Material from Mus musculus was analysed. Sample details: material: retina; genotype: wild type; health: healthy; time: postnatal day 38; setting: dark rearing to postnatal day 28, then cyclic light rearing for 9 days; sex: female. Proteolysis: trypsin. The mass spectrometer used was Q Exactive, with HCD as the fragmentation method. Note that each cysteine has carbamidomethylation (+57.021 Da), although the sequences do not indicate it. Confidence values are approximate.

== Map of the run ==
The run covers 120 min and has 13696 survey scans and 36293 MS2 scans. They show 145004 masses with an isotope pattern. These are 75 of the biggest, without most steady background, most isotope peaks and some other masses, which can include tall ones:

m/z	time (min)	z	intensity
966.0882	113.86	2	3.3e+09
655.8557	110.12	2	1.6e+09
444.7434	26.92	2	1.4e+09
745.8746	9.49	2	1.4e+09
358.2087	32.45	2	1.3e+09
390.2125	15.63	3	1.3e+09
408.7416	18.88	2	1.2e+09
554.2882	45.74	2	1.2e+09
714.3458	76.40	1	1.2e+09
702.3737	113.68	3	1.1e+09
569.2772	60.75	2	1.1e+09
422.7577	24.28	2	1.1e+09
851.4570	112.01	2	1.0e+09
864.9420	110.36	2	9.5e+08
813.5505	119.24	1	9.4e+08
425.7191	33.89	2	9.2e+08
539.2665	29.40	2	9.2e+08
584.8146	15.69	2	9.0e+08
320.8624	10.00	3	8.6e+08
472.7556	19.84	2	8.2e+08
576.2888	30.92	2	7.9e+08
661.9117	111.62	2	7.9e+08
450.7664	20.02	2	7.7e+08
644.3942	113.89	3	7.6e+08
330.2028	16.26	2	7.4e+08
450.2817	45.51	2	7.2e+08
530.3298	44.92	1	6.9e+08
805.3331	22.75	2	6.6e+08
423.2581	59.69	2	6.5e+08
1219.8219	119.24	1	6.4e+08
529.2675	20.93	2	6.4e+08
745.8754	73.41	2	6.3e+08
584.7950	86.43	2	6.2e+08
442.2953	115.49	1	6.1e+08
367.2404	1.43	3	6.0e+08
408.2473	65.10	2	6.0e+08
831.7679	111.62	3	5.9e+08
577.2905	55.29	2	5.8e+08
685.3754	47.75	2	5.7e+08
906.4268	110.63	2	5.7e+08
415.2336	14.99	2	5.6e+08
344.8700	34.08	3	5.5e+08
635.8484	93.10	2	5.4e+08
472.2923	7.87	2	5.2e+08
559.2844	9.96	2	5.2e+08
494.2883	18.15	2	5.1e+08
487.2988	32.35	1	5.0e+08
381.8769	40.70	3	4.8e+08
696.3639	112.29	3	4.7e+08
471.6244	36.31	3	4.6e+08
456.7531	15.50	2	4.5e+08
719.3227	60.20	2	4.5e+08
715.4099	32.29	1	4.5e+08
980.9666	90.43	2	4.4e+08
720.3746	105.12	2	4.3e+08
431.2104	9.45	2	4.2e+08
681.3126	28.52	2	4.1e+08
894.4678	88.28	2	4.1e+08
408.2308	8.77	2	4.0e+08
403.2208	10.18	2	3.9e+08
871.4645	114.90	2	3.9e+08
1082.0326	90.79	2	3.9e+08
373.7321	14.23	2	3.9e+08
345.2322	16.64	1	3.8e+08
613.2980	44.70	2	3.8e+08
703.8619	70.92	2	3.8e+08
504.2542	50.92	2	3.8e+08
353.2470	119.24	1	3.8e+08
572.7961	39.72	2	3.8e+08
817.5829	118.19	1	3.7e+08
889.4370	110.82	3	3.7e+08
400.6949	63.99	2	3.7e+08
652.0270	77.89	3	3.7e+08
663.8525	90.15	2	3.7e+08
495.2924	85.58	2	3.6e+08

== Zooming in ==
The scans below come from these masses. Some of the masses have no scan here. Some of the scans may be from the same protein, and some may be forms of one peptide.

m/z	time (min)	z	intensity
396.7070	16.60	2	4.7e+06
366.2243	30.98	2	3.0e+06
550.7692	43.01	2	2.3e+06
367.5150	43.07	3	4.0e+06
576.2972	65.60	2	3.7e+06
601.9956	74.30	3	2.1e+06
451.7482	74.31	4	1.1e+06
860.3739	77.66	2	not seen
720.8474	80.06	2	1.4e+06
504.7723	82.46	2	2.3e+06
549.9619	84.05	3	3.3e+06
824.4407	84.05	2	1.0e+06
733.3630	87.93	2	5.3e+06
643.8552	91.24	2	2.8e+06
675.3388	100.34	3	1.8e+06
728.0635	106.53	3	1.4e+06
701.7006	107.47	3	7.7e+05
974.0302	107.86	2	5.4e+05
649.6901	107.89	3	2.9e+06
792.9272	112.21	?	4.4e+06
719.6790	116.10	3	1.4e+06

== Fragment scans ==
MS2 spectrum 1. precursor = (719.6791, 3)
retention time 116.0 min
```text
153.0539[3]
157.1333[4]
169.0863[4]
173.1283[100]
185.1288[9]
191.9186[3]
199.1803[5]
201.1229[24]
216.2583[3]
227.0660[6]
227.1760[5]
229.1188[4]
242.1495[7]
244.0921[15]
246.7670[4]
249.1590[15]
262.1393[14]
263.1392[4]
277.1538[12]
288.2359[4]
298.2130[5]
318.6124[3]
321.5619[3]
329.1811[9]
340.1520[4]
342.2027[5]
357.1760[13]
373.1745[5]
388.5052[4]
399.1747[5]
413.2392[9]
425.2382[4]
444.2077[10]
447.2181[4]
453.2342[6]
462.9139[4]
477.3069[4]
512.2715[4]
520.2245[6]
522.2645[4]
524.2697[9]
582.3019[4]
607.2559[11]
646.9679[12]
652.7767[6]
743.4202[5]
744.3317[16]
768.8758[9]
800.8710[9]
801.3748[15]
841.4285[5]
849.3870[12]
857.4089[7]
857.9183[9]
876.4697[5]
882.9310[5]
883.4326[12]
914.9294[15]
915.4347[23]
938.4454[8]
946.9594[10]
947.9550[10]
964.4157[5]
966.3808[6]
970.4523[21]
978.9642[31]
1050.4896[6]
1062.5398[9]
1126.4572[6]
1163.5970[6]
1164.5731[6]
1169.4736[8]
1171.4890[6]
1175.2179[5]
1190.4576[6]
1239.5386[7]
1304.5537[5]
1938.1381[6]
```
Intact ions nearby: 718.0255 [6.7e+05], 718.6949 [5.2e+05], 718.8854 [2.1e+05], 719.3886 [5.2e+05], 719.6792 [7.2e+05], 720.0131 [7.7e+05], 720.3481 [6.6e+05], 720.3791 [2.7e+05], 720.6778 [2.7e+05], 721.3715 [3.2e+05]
Hits:
1) SLQDIIAILGM(+15.99)DELSEEDK with a sodium ion in place of a proton (+21.982 Da) (unlocalised) (90%)
Source protein: ATP synthase F(1) complex catalytic subunit beta, mitochondrial (Atp5f1b, P56480)
Ions assigned:
262.1393 → y2
520.2245 → y4
607.2559 → y5
849.3870 → y7
1190.4576 → y10
744.3317 → y13 2+
800.8710 → y14 2+
857.4089 → y15 2+
914.9294 → y16 2+
978.9642 → y17 2+
201.1229 → b2
329.1811 → b3
444.2077 → b4
373.1745 → y3-H2O
1239.5386 → y11-CH4SO
768.8758 → y14-CH4SO 2+
882.9310 → y16-CH4SO 2+
946.9594 → y17-CH4SO 2+
173.1283 → a2
157.1333 → int IA-CO
185.1288 → int IA
199.1803 → int II-CO
227.1760 → int II
229.1188 → int DI
242.1495 → int LQ
244.0921 → int QD
298.2130 → int IIA
342.2027 → int DII
357.1760 → int LQD
413.2392 → int DIIA
801.3748 → y14 2+ M+1
857.9183 → y15 2+ M+1
915.4347 → y16 2+ M+1

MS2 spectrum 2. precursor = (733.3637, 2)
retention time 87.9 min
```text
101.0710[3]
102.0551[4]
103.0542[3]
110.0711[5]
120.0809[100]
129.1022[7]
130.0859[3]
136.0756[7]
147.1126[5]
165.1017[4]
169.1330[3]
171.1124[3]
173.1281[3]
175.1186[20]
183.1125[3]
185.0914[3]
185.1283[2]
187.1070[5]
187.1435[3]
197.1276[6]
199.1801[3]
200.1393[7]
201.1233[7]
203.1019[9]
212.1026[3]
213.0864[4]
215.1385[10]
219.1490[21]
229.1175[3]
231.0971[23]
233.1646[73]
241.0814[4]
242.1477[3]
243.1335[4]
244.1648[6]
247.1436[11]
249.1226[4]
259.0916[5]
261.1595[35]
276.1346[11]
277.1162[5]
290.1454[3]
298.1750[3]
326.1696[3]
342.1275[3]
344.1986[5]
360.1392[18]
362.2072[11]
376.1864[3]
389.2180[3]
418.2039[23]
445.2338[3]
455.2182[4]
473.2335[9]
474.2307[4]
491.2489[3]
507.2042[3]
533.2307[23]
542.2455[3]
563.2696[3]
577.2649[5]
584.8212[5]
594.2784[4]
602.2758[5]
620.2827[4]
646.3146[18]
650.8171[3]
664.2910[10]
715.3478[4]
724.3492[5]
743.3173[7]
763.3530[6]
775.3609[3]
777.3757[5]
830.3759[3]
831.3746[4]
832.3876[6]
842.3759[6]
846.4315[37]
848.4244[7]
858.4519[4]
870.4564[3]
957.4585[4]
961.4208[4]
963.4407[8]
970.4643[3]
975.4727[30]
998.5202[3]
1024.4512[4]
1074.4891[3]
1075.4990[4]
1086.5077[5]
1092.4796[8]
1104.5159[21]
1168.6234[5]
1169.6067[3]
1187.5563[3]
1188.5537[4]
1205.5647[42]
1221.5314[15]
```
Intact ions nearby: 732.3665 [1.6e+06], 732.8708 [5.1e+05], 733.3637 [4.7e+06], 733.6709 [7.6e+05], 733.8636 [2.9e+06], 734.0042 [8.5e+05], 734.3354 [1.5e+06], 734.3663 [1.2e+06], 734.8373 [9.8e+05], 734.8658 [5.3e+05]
Hits:
1) FLTEELSLDQDR (99%)
Source protein: D-dopachrome decarboxylase (Ddt, O35215)
Ions assigned:
175.1186 → y1
290.1454 → y2
418.2039 → y3
533.2307 → y4
646.3146 → y5
846.4315 → y7
975.4727 → y8
1104.5159 → y9
1205.5647 → y10
261.1595 → b2
362.2072 → b3
491.2489 → b4
957.4585 → y8-H2O
1086.5077 → y9-H2O
1187.5563 → y10-H2O
594.2784 → y10-H2O 2+
650.8171 → y11-H2O 2+
344.1986 → b3-H2O
602.2758 → b5-H2O
233.1646 → a2
724.3492 → p-H2O 2+
173.1281 → int LS-CO
183.1125 → int LS-H2O
187.1435 → int LT-CO
197.1276 → int LT-H2O
201.1233 → int LS
203.1019 → int TE-CO
213.0864 → int TE-H2O
215.1385 → int LT
229.1175 → int LD
231.0971 → int TE
241.0814 → int EE-H2O
243.1335 → int EL
259.0916 → int EE
342.1275 → int TEE-H2O
360.1392 → int TEE
101.0710 → Q immonium
102.0551 → E immonium
120.0809 → F immonium
1188.5537 → y10-H2O M+1
Likely also present: VFEEDALSWEDK/2 at m/z 734.33, with y1 147.1126, b2 247.1436, b3 376.1864, y4 577.2649, y5 664.2910, y6 777.3757, y8 963.4407, y9 1092.4796, y10 1221.5314

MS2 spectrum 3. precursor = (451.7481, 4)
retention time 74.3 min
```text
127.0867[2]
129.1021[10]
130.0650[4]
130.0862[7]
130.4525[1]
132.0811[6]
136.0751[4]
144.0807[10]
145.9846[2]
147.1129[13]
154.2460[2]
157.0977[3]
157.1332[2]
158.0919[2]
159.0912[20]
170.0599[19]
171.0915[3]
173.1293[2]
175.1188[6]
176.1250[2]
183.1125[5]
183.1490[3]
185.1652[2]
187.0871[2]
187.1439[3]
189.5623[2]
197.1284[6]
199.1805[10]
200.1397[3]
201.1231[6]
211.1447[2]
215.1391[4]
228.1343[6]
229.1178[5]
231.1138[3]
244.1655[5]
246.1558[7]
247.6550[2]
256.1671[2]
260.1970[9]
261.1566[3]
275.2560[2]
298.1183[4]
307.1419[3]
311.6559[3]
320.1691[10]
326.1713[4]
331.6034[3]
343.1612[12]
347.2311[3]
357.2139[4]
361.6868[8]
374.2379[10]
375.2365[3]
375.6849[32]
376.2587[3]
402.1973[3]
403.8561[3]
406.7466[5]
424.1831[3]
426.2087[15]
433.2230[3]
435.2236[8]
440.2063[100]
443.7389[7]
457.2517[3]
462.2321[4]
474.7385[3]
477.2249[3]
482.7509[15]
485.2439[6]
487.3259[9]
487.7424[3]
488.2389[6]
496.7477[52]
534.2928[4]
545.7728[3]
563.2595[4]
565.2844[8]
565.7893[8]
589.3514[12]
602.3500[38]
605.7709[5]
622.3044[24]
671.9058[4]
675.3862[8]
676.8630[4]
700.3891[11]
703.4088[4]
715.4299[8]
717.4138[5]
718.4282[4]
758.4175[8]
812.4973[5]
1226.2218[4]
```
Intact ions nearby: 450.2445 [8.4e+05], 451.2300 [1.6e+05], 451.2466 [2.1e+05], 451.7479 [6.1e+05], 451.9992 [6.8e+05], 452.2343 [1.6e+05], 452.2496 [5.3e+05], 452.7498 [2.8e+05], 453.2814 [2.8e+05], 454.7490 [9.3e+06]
Hits:
1) RAQEHQELPLDLNLK (99%)
Source protein: Retinal guanylyl cyclase 1 (Gucy2e, P52785)
Ions assigned:
147.1129 → y1
260.1970 → y2
374.2379 → y3
487.3259 → y4
244.1655 → y4 2+
602.3500 → y5
715.4299 → y6
406.7466 → y7 2+
485.2439 → b4
622.3044 → b5
311.6559 → b5 2+
375.6849 → b6 2+
440.2063 → b7 2+
496.7477 → b8 2+
129.1021 → y1-H2O
130.0862 → y1-NH3
357.2139 → y3-NH3
487.7424 → b8-H2O 2+
488.2389 → b8-NH3 2+
457.2517 → a4
183.1490 → int LP-CO
200.1397 → int LN-CO
201.1231 → int LD-CO
211.1447 → int LP
228.1343 → int LN
229.1178 → int LD
326.1713 → int PLD
343.1612 → int DLN

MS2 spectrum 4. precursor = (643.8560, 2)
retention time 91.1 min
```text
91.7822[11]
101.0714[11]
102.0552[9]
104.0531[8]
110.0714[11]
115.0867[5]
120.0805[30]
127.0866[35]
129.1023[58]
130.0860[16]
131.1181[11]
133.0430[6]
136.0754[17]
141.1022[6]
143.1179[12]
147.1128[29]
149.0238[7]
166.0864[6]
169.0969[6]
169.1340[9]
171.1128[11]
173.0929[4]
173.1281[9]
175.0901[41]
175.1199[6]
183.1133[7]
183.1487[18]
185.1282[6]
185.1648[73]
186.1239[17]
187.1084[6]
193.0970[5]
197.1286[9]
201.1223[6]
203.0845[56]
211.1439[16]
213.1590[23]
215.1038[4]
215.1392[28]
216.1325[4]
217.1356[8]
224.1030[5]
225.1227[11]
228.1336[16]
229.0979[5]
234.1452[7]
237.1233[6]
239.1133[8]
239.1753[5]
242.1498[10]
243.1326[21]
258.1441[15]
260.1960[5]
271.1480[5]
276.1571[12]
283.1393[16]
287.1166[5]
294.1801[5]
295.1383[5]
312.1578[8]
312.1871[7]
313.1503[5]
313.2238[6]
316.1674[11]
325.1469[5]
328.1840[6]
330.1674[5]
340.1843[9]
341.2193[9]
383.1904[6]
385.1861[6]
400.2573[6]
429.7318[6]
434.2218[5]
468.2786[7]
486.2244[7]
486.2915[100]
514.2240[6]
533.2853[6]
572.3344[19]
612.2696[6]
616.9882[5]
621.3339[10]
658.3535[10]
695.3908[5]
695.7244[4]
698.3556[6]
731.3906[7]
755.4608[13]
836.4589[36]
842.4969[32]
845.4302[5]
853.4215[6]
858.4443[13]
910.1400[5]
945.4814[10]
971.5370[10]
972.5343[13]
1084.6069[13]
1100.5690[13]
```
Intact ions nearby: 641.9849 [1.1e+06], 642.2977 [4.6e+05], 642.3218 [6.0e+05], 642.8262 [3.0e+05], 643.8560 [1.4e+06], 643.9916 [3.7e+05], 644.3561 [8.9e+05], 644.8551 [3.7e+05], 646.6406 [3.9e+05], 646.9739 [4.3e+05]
Hits:
1) AMLESIGVPLEK (99%)
Source protein: Tyrosine--tRNA ligase, cytoplasmic (Yars1, Q91WQ3)
Ions assigned:
147.1128 → y1
276.1571 → y2
486.2915 → y4
755.4608 → y7
842.4969 → y8
971.5370 → y9
203.0845 → b2
316.1674 → b3
129.1023 → y1-H2O
130.0860 → y1-NH3
258.1441 → y2-H2O
468.2786 → y4-H2O
514.2240 → b5-H2O
175.0901 → a2
330.1674 → int LES
340.1843 → int PLE
102.0552 → E immonium
104.0531 → M immonium

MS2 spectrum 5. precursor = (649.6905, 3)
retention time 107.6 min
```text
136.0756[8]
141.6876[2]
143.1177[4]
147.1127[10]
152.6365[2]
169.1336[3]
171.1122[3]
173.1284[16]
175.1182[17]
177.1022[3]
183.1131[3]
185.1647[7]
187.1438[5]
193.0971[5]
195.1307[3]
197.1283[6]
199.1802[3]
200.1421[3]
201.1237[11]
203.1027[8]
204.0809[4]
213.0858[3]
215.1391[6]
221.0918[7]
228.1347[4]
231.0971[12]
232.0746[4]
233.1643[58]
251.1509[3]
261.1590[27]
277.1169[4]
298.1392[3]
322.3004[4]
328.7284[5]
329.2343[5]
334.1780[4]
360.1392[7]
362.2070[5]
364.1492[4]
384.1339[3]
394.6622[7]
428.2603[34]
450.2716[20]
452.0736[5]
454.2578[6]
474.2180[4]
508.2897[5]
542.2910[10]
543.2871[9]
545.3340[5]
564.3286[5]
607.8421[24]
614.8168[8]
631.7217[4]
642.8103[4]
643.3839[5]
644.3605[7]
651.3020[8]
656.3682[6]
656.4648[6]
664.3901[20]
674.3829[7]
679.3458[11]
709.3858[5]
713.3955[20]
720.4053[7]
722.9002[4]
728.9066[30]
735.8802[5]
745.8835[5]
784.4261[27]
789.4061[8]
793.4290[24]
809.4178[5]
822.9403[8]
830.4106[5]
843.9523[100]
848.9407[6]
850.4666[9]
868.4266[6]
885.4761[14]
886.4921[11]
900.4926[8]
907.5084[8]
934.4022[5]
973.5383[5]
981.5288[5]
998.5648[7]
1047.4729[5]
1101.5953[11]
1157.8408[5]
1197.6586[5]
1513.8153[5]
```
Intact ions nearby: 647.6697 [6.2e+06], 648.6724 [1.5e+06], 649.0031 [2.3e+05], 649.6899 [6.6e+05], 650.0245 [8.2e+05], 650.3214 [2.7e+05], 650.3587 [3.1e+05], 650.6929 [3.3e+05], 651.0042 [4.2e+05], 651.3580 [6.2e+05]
Compared with scan 2, the neutral mass is about 481.34 Da heavier. Shared peaks include scan 2's b2, b3 and y1.
Hits:
1) FLTEELSLDQDRIVIR (99%)
Source protein: D-dopachrome decarboxylase (Ddt, O35215)
Ions assigned:
175.1182 → y1
328.7284 → y5 2+
450.2716 → y7 2+
564.3286 → y9 2+
607.8421 → y10 2+
664.3901 → y11 2+
728.9066 → y12 2+
793.4290 → y13 2+
843.9523 → y14 2+
900.4926 → y15 2+
261.1590 → b2
362.2070 → b3
1197.6586 → y10-NH3
784.4261 → y13-H2O 2+
233.1643 → a2
173.1284 → int LS-CO
183.1131 → int LS-H2O
187.1438 → int LT-CO
197.1283 → int LT-H2O
201.1237 → int LS
203.1027 → int TE-CO
213.0858 → int TE-H2O
215.1391 → int LT
231.0971 → int TE
360.1392 → int TEE

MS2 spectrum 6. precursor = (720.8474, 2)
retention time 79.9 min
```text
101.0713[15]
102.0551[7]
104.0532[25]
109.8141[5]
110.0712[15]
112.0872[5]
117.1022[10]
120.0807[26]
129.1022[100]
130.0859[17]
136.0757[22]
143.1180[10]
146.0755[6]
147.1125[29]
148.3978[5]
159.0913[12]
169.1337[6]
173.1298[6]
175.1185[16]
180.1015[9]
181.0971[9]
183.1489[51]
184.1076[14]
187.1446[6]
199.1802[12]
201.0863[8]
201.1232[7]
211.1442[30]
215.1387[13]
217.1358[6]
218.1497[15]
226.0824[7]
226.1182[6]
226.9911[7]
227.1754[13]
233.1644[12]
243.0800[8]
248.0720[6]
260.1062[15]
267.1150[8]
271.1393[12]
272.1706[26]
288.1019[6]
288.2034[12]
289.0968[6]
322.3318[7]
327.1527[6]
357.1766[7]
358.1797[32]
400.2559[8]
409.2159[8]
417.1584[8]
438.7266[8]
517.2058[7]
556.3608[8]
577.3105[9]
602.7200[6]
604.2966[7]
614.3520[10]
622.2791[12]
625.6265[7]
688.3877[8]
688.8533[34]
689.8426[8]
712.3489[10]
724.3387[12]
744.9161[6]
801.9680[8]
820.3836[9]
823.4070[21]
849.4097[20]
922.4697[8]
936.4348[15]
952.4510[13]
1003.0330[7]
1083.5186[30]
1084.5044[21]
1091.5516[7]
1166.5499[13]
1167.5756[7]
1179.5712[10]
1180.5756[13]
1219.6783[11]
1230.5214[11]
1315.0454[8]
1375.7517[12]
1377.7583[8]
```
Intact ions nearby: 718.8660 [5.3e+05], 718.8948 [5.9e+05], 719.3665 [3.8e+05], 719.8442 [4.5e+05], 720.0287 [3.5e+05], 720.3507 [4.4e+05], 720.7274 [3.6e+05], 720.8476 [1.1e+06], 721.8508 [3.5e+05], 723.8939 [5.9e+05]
Hits:
1) PIM(+15.99)FSGGIGSMEAK (99%)
Source protein: Phosphoribosylformylglycinamidine synthase (Pfas, Q5SUR0)
Ions assigned:
147.1125 → y1
218.1497 → y2
622.2791 → y6
849.4097 → y9
936.4348 → y10
1083.5186 → y11
211.1442 → b2
358.1797 → b3
129.1022 → y1-H2O
130.0859 → y1-NH3
201.1232 → y2-NH3
1166.5499 → y12-CH4SO
183.1489 → a2
102.0551 → E immonium
104.0532 → M immonium
120.0807 → F immonium

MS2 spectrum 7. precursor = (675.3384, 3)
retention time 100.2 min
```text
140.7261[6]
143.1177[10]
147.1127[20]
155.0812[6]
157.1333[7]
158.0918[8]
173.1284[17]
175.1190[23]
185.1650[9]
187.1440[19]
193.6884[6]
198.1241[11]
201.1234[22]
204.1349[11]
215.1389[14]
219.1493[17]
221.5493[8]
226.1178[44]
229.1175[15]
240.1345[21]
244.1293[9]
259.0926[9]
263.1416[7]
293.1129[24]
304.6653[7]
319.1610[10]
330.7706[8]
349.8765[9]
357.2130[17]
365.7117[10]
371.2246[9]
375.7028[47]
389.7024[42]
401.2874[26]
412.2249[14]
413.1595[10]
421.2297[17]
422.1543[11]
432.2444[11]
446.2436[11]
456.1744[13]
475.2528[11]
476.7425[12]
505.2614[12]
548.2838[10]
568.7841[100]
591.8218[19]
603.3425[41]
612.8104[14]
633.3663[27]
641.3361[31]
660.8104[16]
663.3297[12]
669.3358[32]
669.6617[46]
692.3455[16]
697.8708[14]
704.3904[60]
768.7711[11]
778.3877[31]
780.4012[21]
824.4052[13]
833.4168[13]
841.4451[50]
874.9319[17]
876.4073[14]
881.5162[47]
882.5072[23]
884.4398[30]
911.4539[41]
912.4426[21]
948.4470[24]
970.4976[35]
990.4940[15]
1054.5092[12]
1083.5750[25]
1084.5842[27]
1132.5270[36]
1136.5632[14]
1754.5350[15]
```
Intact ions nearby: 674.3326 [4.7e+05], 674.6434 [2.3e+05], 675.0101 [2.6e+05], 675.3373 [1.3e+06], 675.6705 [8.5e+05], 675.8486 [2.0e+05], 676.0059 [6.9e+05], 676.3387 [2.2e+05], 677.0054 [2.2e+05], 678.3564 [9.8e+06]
Hits:
1) KEEYYEVLEHTSDILR (99%)
Source protein: Aryl-hydrocarbon-interacting protein-like 1 (Aipl1, Q924K1)
Ions assigned:
175.1190 → y1
401.2874 → y3
603.3425 → y5
704.3904 → y6
841.4451 → y7
421.2297 → y7 2+
970.4976 → y8
1083.5750 → y9
591.8218 → y10 2+
948.4470 → y15 2+
1054.5092 → b8
660.8104 → b10 2+
158.0918 → y1-NH3
412.2249 → y7-H2O 2+
476.7425 → y8-H2O 2+
874.9319 → y14-H2O 2+
240.1345 → b2-H2O
669.3358 → p-H2O 3+
669.6617 → p-NH3 3+
422.1543 → int EEY
456.1744 → int EYY
505.2614 → int YEVL
1084.5842 → y9 M+1

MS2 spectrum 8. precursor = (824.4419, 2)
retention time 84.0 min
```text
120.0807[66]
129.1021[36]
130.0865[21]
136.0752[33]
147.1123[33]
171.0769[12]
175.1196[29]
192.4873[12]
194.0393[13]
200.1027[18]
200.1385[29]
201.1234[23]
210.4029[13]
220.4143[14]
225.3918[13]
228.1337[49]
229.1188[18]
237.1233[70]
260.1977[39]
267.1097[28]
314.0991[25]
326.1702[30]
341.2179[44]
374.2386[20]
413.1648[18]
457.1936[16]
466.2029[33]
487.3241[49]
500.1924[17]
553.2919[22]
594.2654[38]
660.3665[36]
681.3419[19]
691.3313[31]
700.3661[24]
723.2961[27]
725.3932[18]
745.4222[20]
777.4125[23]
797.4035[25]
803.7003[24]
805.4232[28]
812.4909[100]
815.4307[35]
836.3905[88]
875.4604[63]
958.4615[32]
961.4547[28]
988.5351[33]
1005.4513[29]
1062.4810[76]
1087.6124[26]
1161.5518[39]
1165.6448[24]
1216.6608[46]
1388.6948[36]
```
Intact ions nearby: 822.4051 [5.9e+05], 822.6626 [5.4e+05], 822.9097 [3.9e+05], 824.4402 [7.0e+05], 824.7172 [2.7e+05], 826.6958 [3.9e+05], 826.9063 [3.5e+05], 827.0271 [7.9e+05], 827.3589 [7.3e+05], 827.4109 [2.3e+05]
Relative to scan 3, this peptide measures about 156.09 Da lighter. The peaks in common include that scan's y1, y2, y3 and y4. Shifted by that mass: that scan's b5 to 466.2029 (b4 here).
Hits:
1) AQEHQELPLDLNLK (99%)
Source protein: Retinal guanylyl cyclase 1 (Gucy2e, P52785)
Ions assigned:
147.1123 → y1
260.1977 → y2
374.2386 → y3
487.3241 → y4
812.4909 → y7
660.3665 → y11 2+
200.1027 → b2
466.2029 → b4
594.2654 → b5
723.2961 → b6
836.3905 → b7
1161.5518 → b10
1388.6948 → b12
129.1021 → y1-H2O
130.0865 → y1-NH3
1165.6448 → y10-NH3
815.4307 → p-H2O 2+
326.1702 → int PLD
341.2179 → int LNL

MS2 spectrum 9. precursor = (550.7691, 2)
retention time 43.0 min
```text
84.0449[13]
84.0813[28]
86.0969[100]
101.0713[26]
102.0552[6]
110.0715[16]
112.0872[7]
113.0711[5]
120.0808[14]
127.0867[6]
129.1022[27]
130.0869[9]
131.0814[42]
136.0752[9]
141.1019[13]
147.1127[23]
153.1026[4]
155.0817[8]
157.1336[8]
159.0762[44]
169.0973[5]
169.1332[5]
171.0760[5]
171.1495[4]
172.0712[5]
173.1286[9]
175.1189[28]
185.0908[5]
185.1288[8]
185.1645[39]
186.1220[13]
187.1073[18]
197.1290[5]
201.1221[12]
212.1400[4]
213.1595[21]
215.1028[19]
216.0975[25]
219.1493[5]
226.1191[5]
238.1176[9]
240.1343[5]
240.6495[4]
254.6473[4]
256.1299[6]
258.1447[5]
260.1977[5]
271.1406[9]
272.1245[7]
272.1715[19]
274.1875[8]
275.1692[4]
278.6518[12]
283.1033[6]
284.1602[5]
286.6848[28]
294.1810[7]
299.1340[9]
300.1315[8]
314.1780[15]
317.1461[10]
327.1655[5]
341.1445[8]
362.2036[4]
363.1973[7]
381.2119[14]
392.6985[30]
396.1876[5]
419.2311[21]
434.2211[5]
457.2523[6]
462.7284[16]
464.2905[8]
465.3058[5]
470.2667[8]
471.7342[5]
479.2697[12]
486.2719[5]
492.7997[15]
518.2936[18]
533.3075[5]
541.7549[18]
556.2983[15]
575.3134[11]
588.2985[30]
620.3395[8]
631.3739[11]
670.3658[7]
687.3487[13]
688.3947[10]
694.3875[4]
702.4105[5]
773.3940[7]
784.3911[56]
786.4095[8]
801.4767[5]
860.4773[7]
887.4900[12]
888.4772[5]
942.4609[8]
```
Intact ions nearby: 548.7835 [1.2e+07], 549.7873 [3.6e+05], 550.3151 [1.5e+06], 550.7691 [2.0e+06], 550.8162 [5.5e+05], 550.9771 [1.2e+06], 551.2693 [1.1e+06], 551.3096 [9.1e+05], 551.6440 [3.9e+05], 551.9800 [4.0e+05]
Hits:
1) SAGTPMHFPR (99%)
Source protein: Retinal guanylyl cyclase 1 (Gucy2e, P52785)
Ions assigned:
175.1189 → y1
272.1715 → y2
556.2983 → y4
784.3911 → y6
392.6985 → y6 2+
942.4609 → y8
471.7342 → y8 2+
159.0762 → b2
216.0975 → b3
317.1461 → b4
434.2211 → y7-H2O 2+
462.7284 → y8-H2O 2+
299.1340 → b4-H2O
396.1876 → b5-H2O
131.0814 → a2
238.1176 → int GTP-H2O
256.1299 → int GTP
327.1655 → int AGTP
110.0715 → H immonium
112.0872 → R-NH3 immonium
120.0808 → F immonium

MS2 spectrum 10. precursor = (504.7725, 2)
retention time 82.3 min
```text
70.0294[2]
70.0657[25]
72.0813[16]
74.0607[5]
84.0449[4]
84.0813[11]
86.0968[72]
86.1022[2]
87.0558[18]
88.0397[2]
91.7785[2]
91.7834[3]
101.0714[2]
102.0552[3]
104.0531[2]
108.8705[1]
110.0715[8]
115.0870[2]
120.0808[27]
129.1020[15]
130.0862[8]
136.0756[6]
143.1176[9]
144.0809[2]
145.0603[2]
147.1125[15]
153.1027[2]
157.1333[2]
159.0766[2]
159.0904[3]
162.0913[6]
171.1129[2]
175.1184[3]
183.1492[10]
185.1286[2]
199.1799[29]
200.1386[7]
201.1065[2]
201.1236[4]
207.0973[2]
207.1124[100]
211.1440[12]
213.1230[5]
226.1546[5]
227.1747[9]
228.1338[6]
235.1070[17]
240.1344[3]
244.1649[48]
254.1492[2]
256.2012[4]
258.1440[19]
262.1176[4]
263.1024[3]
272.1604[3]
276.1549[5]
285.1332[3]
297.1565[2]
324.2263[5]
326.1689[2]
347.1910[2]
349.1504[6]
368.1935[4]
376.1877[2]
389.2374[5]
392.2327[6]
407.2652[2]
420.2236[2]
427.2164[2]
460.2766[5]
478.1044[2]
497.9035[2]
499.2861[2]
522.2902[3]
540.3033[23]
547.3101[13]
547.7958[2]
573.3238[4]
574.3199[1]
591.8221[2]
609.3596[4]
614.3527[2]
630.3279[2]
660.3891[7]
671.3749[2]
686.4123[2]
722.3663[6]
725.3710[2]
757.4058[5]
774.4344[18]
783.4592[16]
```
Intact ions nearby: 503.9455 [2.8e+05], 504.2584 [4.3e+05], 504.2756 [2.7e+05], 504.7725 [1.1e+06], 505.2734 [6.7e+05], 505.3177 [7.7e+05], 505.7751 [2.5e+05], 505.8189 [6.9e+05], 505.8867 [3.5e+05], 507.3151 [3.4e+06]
Hits:
1) SFNLSALEK (99%)
Source protein: Acylamino-acid-releasing enzyme (Apeh, Q8R146)
Ions assigned:
147.1125 → y1
276.1549 → y2
389.2374 → y3
460.2766 → y4
547.3101 → y5
660.3891 → y6
774.4344 → y7
235.1070 → b2
349.1504 → b3
129.1020 → y1-H2O
130.0862 → y1-NH3
258.1440 → y2-H2O
757.4058 → y7-NH3
207.1124 → a2
157.1333 → int AL-CO
159.0766 → int SA
185.1286 → int AL
200.1386 → int NL-CO
201.1236 → int LS
228.1338 → int NL
254.1492 → int LSA-H2O
262.1176 → int FN
272.1604 → int LSA
84.0449 → E-H2O immonium
84.0813 → K-NH3 immonium
86.0968 → L/I immonium
87.0558 → N immonium
102.0552 → E immonium
120.0808 → F immonium

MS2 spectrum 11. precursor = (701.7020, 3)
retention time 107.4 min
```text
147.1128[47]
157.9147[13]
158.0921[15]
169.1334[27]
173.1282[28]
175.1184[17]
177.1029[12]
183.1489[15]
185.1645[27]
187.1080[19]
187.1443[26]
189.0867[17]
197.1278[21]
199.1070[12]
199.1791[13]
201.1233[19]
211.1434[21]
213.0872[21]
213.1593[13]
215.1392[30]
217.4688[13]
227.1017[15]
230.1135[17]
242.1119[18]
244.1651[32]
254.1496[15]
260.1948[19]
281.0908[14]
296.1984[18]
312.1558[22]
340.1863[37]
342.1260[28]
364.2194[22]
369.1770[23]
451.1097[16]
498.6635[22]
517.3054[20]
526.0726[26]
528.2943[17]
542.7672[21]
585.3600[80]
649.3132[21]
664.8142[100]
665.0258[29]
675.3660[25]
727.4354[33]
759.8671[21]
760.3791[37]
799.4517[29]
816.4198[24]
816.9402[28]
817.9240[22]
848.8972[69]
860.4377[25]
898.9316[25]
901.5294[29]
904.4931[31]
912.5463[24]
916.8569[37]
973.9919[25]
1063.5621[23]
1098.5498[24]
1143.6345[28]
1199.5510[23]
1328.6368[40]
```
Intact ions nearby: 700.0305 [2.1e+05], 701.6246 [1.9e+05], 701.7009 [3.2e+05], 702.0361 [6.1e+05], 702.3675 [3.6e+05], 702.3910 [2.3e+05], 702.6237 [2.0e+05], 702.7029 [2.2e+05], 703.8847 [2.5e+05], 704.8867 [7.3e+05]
Hits:
1) QTEITSATQNQLLFHMLK (90%)
Source protein: Kinesin-like protein KIF21A (Kif21a, Q9QXL2)
Ions assigned:
147.1128 → y1
260.1948 → y2
528.2943 → y4
675.3660 → y5
901.5294 → y7
1143.6345 → y9
816.4198 → y14 2+
230.1135 → b2
213.0872 → b2-NH3
342.1260 → b3-NH3

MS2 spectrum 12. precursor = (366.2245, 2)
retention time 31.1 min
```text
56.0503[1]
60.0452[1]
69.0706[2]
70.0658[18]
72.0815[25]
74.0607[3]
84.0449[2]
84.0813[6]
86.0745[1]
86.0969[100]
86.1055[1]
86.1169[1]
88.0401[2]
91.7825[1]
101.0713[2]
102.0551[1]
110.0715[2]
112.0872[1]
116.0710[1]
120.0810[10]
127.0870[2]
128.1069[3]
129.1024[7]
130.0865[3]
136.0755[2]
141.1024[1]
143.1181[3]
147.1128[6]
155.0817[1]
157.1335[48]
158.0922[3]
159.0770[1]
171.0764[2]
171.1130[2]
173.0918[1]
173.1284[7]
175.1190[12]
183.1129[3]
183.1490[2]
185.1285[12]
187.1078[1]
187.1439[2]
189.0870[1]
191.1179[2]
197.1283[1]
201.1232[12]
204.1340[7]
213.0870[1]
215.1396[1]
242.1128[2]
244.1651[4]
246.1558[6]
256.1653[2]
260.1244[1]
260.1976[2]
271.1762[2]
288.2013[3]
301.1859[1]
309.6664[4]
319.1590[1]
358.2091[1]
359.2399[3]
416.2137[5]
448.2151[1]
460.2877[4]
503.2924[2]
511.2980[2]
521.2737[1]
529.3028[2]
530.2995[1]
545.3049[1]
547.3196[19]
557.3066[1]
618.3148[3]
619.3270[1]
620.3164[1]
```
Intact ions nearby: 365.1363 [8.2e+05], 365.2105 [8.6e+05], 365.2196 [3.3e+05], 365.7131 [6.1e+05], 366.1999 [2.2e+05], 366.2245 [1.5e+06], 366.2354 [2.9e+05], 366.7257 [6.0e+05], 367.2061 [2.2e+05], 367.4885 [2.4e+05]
Hits:
1) ALSTALR (98%)
Source protein: Retinal guanylyl cyclase 1 (Gucy2e, P52785)
Ions assigned:
175.1190 → y1
288.2013 → y2
359.2399 → y3
460.2877 → y4
547.3196 → y5
185.1285 → b2
158.0922 → y1-NH3
271.1762 → y2-NH3
157.1335 → a2
244.1651 → a3
155.0817 → int TA-H2O
171.0764 → int ST-H2O
173.0918 → int TA
173.1284 → int LS-CO
183.1129 → int LS-H2O
189.0870 → int ST
201.1232 → int LS
242.1128 → int STA-H2O
260.1244 → int STA
60.0452 → S immonium
74.0607 → T immonium
86.0969 → L/I immonium
112.0872 → R-NH3 immonium

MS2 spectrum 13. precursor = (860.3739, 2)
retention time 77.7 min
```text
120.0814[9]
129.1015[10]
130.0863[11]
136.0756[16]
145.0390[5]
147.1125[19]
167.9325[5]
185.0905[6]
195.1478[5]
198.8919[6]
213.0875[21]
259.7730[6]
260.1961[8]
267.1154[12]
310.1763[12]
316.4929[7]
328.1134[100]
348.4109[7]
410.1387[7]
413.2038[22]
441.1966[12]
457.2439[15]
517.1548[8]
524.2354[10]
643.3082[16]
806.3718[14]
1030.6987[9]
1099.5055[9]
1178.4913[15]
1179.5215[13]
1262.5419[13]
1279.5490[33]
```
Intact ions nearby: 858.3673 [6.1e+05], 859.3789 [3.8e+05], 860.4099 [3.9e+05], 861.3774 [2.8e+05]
Hits: none found

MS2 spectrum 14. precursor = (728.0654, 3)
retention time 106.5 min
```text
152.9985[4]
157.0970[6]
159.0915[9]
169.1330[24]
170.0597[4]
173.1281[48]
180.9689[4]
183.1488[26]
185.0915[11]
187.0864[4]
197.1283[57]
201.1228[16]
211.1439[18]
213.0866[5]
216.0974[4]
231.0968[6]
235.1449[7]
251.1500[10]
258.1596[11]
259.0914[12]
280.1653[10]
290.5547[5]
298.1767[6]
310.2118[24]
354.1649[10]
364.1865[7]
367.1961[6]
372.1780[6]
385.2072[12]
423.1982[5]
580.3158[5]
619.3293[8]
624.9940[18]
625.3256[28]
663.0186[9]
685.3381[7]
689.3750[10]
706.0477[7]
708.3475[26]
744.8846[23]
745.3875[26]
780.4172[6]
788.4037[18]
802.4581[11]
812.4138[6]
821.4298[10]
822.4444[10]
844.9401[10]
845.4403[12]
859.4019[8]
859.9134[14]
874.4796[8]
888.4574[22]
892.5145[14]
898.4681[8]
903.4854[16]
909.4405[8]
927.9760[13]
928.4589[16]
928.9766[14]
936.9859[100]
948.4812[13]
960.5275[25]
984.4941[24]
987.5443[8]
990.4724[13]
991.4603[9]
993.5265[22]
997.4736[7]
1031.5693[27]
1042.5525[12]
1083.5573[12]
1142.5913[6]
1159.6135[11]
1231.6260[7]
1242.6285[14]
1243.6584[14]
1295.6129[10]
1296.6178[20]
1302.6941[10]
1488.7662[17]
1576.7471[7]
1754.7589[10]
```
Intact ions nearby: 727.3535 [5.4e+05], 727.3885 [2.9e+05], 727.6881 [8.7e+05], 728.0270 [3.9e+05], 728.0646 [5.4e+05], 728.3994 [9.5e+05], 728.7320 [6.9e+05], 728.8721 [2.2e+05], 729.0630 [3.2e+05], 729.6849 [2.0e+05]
Hits:
1) VPLPSLSPTMQAGTIARWEK (90%)
Source protein: Dihydrolipoyllysine-residue acetyltransferase component of pyruvate dehydrogenase complex, mitochondrial (Dlat, Q8BMF4)
Ions assigned:
689.3750 → y5
802.4581 → y6
960.5275 → y8
1031.5693 → y9
1159.6135 → y10
580.3158 → y10 2+
1488.7662 → y13
744.8846 → y13 2+
788.4037 → y14 2+
844.9401 → y15 2+
888.4574 → y16 2+
936.9859 → y17 2+
624.9940 → y17 3+
993.5265 → y18 2+
197.1283 → b2
310.2118 → b3
892.5145 → b9
1142.5913 → y10-NH3
927.9760 → y17-H2O 2+
169.1330 → a2
280.1653 → int LPS-H2O
298.1767 → int LPS
385.2072 → int PSLS
159.0915 → W immonium
625.3256 → y17 3+ M+1
745.3875 → y13 2+ M+1
845.4403 → y15 2+ M+1

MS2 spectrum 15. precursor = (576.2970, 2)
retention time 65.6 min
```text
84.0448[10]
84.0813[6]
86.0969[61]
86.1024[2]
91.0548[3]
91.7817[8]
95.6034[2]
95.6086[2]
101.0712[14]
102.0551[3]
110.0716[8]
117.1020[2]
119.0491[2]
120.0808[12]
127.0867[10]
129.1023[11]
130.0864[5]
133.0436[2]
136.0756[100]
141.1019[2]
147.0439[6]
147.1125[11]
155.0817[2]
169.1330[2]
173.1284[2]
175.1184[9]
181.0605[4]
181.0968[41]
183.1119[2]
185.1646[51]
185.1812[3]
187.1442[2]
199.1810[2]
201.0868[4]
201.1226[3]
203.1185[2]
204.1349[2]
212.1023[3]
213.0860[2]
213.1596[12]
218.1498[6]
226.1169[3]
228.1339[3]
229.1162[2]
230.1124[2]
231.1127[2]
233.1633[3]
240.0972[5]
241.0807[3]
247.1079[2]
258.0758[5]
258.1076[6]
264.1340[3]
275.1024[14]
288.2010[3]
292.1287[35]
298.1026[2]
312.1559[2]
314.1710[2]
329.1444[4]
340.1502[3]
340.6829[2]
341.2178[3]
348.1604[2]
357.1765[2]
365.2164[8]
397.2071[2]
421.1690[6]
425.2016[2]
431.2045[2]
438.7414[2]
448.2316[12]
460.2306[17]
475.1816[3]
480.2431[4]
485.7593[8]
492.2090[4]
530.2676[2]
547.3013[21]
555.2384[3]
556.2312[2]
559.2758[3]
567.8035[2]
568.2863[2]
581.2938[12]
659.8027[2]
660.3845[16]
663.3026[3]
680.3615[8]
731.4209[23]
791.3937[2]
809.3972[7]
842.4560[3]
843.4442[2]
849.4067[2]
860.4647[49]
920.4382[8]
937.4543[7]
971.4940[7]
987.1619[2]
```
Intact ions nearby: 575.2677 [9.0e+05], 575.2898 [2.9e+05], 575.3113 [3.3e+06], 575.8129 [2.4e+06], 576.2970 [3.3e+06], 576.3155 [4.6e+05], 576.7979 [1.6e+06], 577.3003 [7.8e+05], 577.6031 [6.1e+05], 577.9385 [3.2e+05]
Hits:
1) YQEAIVCLR (99%)
Source protein: Aryl-hydrocarbon-interacting protein-like 1 (Aipl1, Q924K1)
Ions assigned:
175.1184 → y1
288.2010 → y2
448.2316 → y3
547.3013 → y4
660.3845 → y5
731.4209 → y6
860.4647 → y7
292.1287 → b2
421.1690 → b3
492.2090 → b4
431.2045 → y3-NH3
842.4560 → y7-H2O
843.4442 → y7-NH3
971.4940 → y8-NH3
485.7593 → y8-H2O 2+
275.1024 → b2-NH3
475.1816 → b4-NH3
264.1340 → a2
201.0868 → int EA
230.1124 → int QE-CO
240.0972 → int QE-H2O
258.1076 → int QE
314.1710 → int EAI
329.1444 → int QEA
84.0448 → E-H2O immonium
86.0969 → L/I immonium
101.0712 → Q immonium
102.0551 → E immonium
133.0436 → C(cam) immonium
136.0756 → Y immonium
Likely also present: LVQEVTDFAK/2 at m/z 575.31, with y1 147.1125, b2 213.1596, y2 218.1498, b3 341.2178, y3 365.2164, y4 480.2431, y5 581.2938, y6 680.3615, y7 809.3972, y8 937.4543

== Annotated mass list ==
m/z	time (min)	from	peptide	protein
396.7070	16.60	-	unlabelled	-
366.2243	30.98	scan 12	ALSTALR	Gucy2e
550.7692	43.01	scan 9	SAGTPMHFPR	Gucy2e
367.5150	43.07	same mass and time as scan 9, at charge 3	SAGTPMHFPR	Gucy2e
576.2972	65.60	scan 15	YQEAIVCLR	Aipl1
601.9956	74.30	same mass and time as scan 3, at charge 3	RAQEHQELPLDLNLK	Gucy2e
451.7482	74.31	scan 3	RAQEHQELPLDLNLK	Gucy2e
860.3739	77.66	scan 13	unlabelled	-
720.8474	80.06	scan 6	PIM(+15.99)FSGGIGSMEAK	Pfas
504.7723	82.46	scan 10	SFNLSALEK	Apeh
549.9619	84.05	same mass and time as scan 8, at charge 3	AQEHQELPLDLNLK	Gucy2e
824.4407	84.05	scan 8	AQEHQELPLDLNLK	Gucy2e
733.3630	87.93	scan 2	FLTEELSLDQDR	Ddt
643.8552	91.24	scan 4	AMLESIGVPLEK	Yars1
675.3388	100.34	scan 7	KEEYYEVLEHTSDILR	Aipl1
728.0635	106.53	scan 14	VPLPSLSPTMQAGTIARWEK	Dlat
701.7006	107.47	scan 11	QTEITSATQNQLLFHMLK	Kif21a
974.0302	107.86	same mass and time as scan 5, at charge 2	FLTEELSLDQDRIVIR	Ddt
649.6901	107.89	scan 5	FLTEELSLDQDRIVIR	Ddt
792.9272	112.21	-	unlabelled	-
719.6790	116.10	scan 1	SLQDIIAILGM(+15.99)DELSEEDK with a sodium ion in place of a proton (+21.982 Da); the site is not settled	Atp5f1b

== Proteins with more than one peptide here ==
- Scans 2 and 5: 2 peptides of D-dopachrome decarboxylase (Ddt, O35215). These scans cover residues 84-99 of its 118 residues.
- Scans 3, 8, 9 and 12: 4 peptides of Retinal guanylyl cyclase 1 (Gucy2e, P52785). These scans cover residues 203-209, 330-344 and 432-441 of its 1108 residues.
- Scans 7 and 15: 2 peptides of Aryl-hydrocarbon-interacting protein-like 1 (Aipl1, Q924K1). These scans cover residues 201-209 and 243-258 of its 328 residues.